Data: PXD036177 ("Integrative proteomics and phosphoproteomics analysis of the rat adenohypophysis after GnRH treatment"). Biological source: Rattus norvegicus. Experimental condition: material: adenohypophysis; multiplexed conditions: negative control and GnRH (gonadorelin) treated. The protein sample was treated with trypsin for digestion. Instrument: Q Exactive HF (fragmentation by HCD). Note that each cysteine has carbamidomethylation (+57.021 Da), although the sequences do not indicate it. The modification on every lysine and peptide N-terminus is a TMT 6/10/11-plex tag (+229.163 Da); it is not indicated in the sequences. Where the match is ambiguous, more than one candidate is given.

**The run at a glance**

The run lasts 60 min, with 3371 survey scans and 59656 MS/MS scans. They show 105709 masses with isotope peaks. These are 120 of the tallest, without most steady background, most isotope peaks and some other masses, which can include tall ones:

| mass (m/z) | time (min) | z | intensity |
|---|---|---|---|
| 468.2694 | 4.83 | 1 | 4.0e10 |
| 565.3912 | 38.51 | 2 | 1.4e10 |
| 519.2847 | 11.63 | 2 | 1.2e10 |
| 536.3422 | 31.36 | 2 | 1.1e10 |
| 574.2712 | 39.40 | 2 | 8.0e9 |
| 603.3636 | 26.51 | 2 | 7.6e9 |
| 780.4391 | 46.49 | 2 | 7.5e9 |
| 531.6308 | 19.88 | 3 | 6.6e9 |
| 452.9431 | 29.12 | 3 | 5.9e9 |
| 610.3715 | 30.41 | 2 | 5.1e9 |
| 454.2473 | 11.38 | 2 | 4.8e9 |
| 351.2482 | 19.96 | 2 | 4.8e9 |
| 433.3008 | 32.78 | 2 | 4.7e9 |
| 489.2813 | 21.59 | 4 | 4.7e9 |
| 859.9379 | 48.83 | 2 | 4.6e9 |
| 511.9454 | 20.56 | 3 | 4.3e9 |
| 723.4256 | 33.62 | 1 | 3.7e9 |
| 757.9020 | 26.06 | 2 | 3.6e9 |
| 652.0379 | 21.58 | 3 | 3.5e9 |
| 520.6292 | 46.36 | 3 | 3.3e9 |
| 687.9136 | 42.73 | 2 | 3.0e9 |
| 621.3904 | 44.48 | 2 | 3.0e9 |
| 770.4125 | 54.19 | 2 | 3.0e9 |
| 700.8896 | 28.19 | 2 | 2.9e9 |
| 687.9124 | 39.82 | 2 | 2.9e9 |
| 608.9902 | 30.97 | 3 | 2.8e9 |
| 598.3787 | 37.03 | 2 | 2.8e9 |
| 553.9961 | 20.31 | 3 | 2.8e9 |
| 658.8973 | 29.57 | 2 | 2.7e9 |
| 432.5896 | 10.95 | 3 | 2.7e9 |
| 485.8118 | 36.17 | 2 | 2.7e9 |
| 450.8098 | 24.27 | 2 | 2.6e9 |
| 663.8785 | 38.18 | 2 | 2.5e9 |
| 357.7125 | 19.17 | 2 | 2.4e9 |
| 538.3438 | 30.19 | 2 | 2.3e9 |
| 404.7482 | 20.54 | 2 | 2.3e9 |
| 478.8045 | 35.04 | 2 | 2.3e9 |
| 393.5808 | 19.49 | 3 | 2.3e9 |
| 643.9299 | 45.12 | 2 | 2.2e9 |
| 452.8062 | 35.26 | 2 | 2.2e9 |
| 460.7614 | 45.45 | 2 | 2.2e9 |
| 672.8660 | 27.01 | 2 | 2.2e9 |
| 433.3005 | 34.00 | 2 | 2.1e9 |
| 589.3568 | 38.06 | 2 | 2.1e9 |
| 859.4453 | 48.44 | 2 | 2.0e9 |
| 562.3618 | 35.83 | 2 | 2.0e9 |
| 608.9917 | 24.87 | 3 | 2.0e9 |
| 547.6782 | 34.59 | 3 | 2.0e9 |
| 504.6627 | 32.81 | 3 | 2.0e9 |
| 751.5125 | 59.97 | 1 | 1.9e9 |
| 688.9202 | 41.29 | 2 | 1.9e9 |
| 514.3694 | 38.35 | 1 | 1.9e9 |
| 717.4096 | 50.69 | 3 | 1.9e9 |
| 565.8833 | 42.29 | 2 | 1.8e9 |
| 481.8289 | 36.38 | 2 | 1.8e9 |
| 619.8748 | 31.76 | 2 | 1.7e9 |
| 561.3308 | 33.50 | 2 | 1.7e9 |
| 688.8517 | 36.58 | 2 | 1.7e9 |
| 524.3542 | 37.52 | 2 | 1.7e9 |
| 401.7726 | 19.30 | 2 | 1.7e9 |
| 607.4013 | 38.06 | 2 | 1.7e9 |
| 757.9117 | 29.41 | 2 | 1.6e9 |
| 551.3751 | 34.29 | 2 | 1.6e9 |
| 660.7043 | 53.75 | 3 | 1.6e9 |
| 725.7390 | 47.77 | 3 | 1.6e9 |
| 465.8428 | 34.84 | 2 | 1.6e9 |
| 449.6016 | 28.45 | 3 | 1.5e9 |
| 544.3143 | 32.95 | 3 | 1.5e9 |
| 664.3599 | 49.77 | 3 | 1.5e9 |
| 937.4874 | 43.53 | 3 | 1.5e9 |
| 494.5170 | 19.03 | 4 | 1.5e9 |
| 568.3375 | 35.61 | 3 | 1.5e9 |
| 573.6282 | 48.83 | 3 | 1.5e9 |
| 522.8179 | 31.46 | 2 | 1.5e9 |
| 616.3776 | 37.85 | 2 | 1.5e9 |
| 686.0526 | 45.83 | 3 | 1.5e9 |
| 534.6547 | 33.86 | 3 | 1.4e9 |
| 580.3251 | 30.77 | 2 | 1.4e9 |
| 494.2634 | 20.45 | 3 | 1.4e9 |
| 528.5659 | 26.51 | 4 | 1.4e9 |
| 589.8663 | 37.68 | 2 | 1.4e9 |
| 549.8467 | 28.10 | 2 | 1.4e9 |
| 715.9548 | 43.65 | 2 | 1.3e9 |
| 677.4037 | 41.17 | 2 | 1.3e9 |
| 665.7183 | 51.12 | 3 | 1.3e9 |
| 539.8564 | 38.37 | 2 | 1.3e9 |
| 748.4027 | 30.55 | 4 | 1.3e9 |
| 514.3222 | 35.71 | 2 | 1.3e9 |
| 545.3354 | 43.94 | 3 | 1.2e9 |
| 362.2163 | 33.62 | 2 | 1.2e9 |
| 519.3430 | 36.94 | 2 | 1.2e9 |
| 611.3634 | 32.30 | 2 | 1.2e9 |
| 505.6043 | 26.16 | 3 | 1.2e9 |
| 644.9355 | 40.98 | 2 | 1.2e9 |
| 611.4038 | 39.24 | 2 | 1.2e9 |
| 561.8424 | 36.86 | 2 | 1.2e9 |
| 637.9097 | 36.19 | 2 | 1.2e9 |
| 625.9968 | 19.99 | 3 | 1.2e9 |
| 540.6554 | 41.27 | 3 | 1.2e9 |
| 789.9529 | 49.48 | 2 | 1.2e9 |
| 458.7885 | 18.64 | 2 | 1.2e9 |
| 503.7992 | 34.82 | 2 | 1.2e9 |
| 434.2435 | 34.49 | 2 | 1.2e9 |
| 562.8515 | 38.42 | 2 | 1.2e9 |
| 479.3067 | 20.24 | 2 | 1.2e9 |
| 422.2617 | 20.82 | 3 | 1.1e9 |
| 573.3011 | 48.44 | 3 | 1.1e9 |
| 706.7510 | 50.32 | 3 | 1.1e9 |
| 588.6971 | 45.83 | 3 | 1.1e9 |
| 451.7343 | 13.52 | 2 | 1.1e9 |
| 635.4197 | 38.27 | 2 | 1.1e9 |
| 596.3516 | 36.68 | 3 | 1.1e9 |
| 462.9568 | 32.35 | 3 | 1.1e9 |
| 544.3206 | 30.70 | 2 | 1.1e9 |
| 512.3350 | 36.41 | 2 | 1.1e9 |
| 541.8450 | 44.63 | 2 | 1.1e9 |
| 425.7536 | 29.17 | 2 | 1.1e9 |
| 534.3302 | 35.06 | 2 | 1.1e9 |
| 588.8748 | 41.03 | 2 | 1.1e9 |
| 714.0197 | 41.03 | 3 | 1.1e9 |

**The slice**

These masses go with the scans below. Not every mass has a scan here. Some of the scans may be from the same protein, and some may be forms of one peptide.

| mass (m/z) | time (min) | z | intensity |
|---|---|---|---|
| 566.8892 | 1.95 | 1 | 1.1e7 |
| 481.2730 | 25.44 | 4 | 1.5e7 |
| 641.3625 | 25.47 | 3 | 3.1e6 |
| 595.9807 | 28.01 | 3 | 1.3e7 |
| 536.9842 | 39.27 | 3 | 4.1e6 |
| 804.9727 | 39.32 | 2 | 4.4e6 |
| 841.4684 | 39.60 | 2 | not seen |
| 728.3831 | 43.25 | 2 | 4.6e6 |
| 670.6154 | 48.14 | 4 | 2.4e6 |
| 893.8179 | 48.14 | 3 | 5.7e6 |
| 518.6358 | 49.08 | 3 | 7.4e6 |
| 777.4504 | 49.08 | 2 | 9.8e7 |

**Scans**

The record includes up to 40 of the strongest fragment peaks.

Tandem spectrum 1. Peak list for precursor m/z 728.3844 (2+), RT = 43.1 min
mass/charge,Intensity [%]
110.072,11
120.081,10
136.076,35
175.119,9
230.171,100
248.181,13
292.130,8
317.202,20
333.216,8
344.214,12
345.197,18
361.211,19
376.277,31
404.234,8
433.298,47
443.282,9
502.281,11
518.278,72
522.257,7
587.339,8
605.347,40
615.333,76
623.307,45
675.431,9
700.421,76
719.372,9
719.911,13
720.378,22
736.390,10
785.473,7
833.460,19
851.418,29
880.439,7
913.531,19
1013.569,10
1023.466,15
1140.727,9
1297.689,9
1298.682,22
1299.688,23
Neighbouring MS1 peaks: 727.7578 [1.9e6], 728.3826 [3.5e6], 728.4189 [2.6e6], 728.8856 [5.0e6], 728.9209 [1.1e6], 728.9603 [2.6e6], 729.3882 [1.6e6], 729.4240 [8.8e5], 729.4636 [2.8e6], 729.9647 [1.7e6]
Marked peaks: 376.277 -> y(1) +K, 433.298 -> y(2) +G, 605.347 -> y(4) +GD, 720.378 -> y(5) +N(deam), 833.460 -> y(6) +L, 361.211 -> b(1) +M, 623.307 -> b(3) +FD, 736.390 -> b(4) +L, 851.418 -> b(5) +N(deam), 1023.466 -> b(7) +GD, 587.339 -> y(4)-H2O, 333.216 -> a(1), 719.372 -> parent-H2O++, 120.081 -> imm(F), 230.171 -> whole tag
Likeliest peptide: MFDLN(deam)GDGK
Conf.: 0.99

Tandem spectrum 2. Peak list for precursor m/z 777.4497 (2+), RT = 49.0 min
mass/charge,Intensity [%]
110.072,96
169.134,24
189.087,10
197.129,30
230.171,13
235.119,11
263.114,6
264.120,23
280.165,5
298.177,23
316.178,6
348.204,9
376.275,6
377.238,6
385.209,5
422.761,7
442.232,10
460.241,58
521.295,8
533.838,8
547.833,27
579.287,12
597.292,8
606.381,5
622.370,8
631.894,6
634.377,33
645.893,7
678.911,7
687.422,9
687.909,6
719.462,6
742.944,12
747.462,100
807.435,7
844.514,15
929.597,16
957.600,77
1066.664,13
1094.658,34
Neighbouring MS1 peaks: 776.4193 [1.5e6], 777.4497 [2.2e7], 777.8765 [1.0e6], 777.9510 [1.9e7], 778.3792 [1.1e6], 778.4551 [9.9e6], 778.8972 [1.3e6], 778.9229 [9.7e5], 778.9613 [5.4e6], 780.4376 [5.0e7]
Marked peaks: 264.120 -> y(3) +TSG, 460.241 -> y(5) +PV, 807.435 -> y(8) +PIH, 377.238 -> b(1) +F, 521.295 -> b(3) +GS, 634.377 -> b(4) +L, 747.462 -> b(5) +L, 844.514 -> b(6) +P, 957.600 -> b(7) +I, 1094.658 -> b(8) +H, 547.833 -> b(8)++, 645.893 -> b(10)++ +PV, 442.232 -> y(5)-H2O, 579.287 -> y(6)-H2O, 606.381 -> a(4), 719.462 -> a(5), 929.597 -> a(7), 1066.664 -> a(8), 169.134 -> int(PV-CO), 189.087 -> int(TS), 197.129 -> int(PV), 235.119 -> int(HP), 280.165 -> int(PVT-H2O), 298.177 -> int(PVT), 348.204 -> int(PIH), 385.209 -> int(PVTS), 110.072 -> imm(H), 230.171 -> whole tag
Likeliest peptide: FGSLLPIHPVTSG
Conf.: 0.99

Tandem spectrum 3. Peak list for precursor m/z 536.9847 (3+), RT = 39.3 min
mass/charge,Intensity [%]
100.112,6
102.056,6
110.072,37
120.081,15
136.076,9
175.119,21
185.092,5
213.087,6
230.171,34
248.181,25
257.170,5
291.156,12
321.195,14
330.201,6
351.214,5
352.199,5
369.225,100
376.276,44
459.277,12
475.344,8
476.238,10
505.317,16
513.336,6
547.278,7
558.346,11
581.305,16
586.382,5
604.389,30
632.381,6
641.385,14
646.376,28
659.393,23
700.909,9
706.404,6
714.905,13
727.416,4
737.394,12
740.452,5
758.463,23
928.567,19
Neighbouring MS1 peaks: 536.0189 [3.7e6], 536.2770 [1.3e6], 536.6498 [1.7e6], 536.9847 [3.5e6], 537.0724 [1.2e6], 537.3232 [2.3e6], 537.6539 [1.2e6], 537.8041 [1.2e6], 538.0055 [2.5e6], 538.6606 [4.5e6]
Marked peaks: 175.119 -> y(1) +R, 369.225 -> y(3) +PP, 581.305 -> y(5) +PD, 291.156 -> y(5)++, 737.394 -> y(7) +GV, 459.277 -> b(2) +TQ, 558.346 -> b(3) +V, 659.393 -> b(4) +T, 758.463 -> b(5) +V, 928.567 -> b(7) +LG, 351.214 -> y(3)-H2O, 352.199 -> y(3)-NH3, 641.385 -> b(4)-H2O, 740.452 -> b(5)-H2O, 185.092 -> int(PD-CO), 213.087 -> int(PD), 230.171 -> whole tag
Likeliest peptide: TQVTVLGVPDPPR as its M+1 isotope
Conf.: 0.99

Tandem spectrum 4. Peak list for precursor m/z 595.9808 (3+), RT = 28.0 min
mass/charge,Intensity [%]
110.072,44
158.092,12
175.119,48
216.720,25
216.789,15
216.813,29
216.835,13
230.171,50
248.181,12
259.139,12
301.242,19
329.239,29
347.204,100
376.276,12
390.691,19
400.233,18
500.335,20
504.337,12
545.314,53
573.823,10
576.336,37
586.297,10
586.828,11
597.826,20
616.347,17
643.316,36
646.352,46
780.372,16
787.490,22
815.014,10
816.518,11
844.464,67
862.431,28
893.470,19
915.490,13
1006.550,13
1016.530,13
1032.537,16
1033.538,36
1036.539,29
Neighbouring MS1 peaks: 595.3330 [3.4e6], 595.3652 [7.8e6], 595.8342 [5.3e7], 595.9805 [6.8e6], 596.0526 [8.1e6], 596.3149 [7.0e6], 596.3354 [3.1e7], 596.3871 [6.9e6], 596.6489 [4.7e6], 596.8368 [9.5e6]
Marked peaks: 175.119 -> y(1) +R, 400.233 -> y(4) +PGA, 586.297 -> y(6) +GE, 643.316 -> y(7) +G, 780.372 -> y(8) +H, 390.691 -> y(8)++, 576.336 -> b(3) +AFQ, 893.470 -> b(6) +PYG, 1006.550 -> b(7) +L, 158.092 -> y(1)-NH3, 110.072 -> imm(H), 230.171 -> whole tag
Likeliest peptide: AFQPYGLHGGEPGAR
Conf.: 0.99

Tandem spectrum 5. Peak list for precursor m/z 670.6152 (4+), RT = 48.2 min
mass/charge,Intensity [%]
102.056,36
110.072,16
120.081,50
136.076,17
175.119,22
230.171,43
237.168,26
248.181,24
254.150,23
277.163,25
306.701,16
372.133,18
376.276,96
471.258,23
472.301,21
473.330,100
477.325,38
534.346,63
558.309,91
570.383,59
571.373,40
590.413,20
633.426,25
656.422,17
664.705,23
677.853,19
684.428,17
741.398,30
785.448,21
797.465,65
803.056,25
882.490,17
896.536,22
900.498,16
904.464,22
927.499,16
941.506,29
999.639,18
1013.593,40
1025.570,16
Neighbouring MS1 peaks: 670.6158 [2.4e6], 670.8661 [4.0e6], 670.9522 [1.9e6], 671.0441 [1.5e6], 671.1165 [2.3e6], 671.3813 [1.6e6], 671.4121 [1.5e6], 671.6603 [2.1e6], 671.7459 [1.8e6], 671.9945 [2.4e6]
Marked peaks: 376.276 -> y(1) +K, 473.330 -> y(2) +P, 237.168 -> y(2)++, 570.383 -> y(3) +P, 684.428 -> y(4) +N, 941.506 -> y(6) +PC, 471.258 -> y(6)++, 472.301 -> b(2) +IE, 797.465 -> b(5) +PID, 896.536 -> b(6) +V, 1025.570 -> b(7) +E, 372.133 -> int(PCN), 102.056 -> imm(E), 230.171 -> whole tag
Likeliest peptide: IEPIDVEEGDSIVLPCNPPK
Conf.: 0.90
Probable second peptide in the scan: SQTPGISLPGVLVGTK (3+), giving 477.325 -> y(2), 534.346 -> y(3), 900.498 -> b(7), 999.639 -> y(8), 1013.593 -> b(8)

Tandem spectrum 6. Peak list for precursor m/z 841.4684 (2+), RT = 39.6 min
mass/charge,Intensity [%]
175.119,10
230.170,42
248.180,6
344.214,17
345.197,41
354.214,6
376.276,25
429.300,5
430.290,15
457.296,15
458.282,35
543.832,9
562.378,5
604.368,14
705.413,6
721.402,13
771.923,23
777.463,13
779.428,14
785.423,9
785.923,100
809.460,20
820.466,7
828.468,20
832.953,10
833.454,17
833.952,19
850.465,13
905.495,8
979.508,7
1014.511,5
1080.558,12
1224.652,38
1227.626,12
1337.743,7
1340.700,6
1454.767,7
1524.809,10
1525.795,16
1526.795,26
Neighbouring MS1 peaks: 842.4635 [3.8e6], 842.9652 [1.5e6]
Marked peaks: 175.119 -> y(1) +R, 1014.511 -> y(9), 1224.652 -> y(11) +PL, 1337.743 -> y(12) +I, 345.197 -> b(1) +D, 458.282 -> b(2) +I, 354.214 -> y(3)-NH3, 430.290 -> a(2), 832.953 -> parent-NH3++, 230.170 -> whole tag, 833.454 -> parent-NH3++ isotope, 833.952 -> parent-NH3++ 2nd isotope
Likeliest peptide: DIPLNQGCLAPVR
Conf.: 0.90
Probable second peptide in the scan: NLFTEAGCSVK (2+), giving 376.276 -> y(1), 457.296 -> b(2), 562.378 -> y(3), 604.368 -> b(3), 705.413 -> b(4), 779.428 -> y(5), 850.465 -> y(6), 905.495 -> b(6), 979.508 -> y(7), 1080.558 -> y(8), 1227.626 -> y(9)

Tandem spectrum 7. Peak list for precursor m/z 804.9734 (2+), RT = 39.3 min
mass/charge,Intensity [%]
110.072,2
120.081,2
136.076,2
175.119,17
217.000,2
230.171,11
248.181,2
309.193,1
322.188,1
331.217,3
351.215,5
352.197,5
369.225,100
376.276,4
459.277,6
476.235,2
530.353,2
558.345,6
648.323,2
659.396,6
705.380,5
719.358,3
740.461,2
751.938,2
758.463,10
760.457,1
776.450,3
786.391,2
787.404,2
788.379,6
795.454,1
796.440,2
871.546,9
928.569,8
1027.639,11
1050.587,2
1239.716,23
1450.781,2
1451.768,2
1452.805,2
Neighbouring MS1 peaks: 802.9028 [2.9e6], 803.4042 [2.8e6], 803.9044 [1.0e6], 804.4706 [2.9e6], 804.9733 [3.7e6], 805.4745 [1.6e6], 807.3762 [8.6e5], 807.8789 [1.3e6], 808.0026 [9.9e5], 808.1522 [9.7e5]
Marked peaks: 175.119 -> y(1) +R, 369.225 -> y(3) +PP, 1050.587 -> y(10), 331.217 -> b(1) +T, 459.277 -> b(2) +Q, 558.345 -> b(3) +V, 659.396 -> b(4) +T, 758.463 -> b(5) +V, 871.546 -> b(6) +L, 928.569 -> b(7) +G, 1027.639 -> b(8) +V, 1239.716 -> b(10) +PD, 351.215 -> y(3)-H2O, 352.197 -> y(3)-NH3, 530.353 -> a(3), 230.171 -> whole tag
Likeliest peptide: TQVTVLGVPDPPR as its M+1 isotope
Conf.: 0.99

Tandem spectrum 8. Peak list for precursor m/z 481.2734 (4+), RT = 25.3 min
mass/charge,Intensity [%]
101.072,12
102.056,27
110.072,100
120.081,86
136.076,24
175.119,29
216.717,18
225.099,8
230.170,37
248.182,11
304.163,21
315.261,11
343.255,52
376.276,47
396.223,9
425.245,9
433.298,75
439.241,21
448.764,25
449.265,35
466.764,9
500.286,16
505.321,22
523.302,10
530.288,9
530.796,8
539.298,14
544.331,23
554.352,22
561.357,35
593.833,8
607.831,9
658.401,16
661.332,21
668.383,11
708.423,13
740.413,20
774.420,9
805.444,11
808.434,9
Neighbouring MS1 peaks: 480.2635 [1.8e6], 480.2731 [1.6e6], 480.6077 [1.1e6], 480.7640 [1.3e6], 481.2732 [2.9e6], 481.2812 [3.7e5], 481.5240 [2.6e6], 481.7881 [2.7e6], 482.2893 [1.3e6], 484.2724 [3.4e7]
Marked peaks: 376.276 -> y(1) +K, 433.298 -> y(2) +G, 561.357 -> y(3) +Q, 708.423 -> y(4) +F, 466.764 -> y(6)++ +SH, 523.302 -> y(7)++ +I, 343.255 -> b(1) +I, 554.352 -> b(3) +PN, 740.413 -> b(5) +EG, 439.241 -> b(6)++ +H, 539.298 -> b(8)++ +IS, 607.831 -> b(9)++ +H, 544.331 -> y(3)-NH3, 530.288 -> b(8)-H2O++, 315.261 -> a(1), 225.099 -> int(SH), 101.072 -> imm(Q), 102.056 -> imm(E), 110.072 -> imm(H), 120.081 -> imm(F), 230.170 -> whole tag
Likeliest peptide: IPNEGHISHFQGK
Conf.: 0.99

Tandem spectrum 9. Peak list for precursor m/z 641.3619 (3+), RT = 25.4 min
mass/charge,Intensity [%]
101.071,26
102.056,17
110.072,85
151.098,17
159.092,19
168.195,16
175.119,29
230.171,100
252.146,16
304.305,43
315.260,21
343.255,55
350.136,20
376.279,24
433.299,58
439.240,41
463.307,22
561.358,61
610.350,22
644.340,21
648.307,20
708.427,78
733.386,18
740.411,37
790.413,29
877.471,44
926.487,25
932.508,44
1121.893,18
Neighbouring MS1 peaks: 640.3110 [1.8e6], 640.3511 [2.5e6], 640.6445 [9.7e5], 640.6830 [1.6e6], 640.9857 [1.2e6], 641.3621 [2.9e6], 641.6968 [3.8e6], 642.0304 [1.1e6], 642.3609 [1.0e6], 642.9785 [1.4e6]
Same neutral mass as scan 8, in a different charge state and at about the same time. Shared peaks include that scan's b(1), b(5), b(6)++, y(1), y(2), y(3) and y(4).
Marked peaks: 376.279 -> y(1) +K, 433.299 -> y(2) +G, 561.358 -> y(3) +Q, 708.427 -> y(4) +F, 932.508 -> y(6) +SH, 790.413 -> y(12)++, 343.255 -> b(1) +I, 740.411 -> b(5), 877.471 -> b(6) +H, 439.240 -> b(6)++, 733.386 -> y(11)-NH3++, 315.260 -> a(1), 648.307 -> int(PNEGHI), 101.071 -> imm(Q), 102.056 -> imm(E), 110.072 -> imm(H), 230.171 -> whole tag
Likeliest peptide: IPNEGHISHFQGK
Conf.: 0.99

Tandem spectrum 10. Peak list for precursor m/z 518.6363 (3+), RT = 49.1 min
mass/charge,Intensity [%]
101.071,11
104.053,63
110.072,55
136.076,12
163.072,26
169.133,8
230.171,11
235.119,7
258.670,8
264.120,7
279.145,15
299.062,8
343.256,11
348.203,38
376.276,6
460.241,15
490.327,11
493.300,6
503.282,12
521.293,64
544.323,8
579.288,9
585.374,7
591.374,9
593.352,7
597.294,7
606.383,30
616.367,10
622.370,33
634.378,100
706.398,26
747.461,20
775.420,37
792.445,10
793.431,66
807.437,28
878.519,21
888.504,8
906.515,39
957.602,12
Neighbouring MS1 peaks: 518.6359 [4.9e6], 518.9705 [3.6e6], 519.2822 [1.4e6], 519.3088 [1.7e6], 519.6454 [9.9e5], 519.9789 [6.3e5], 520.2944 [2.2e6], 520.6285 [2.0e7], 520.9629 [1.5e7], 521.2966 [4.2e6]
The same neutral mass as scan 2, in a different charge state and at about the same time. The peaks in common include that scan's b(3), b(4), b(5), b(7), y(3), y(5) and y(8).
Marked peaks: 163.072 -> y(2) +SG, 264.120 -> y(3) +T, 460.241 -> y(5) +PV, 597.294 -> y(6) +H, 807.437 -> y(8) +PI, 521.293 -> b(3) +FGS, 634.378 -> b(4) +L, 747.461 -> b(5) +L, 957.602 -> b(7) +PI, 579.288 -> y(6)-H2O, 503.282 -> b(3)-H2O, 616.367 -> b(4)-H2O, 493.300 -> a(3), 606.383 -> a(4), 235.119 -> int(HP), 348.203 -> int(PIH), 544.323 -> int(PIHPV), 110.072 -> imm(H), 230.171 -> whole tag
Likeliest peptide: FGSLLPIHPVTSG
Conf.: 0.99

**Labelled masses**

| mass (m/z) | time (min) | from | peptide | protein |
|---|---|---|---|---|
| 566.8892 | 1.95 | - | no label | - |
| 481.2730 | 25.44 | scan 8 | IPNEGHISHFQGK | Chl1 |
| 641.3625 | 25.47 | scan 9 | IPNEGHISHFQGK | Chl1 |
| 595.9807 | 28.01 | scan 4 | AFQPYGLHGGEPGAR | Oplah |
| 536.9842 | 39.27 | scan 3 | TQVTVLGVPDPPR as its M+1 isotope | Chl1 |
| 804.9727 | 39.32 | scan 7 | TQVTVLGVPDPPR as its M+1 isotope | Chl1 |
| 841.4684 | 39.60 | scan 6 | DIPLNQGCLAPVR | Oplah |
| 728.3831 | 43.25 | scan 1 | MFDLN(deam)GDGK | Calb2 |
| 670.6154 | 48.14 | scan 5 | IEPIDVEEGDSIVLPCNPPK | Chl1 |
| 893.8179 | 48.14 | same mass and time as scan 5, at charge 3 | IEPIDVEEGDSIVLPCNPPK | Chl1 |
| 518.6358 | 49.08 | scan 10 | FGSLLPIHPVTSG | Ptpa |
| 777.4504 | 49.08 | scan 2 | FGSLLPIHPVTSG | Ptpa |

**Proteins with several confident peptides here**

- Scans 3, 5, 7, 8 and 9: 3 peptides of Neural cell adhesion molecule L1-like protein (Chl1, M0RC17). These scans cover residues 93-105, 137-156 and 619-631 of its 1224 residues.
- Scans 4 and 6: 2 peptides of 5-oxoprolinase (Oplah, P97608). These scans cover residues 1046-1058 and 1200-1214 of its 1288 residues.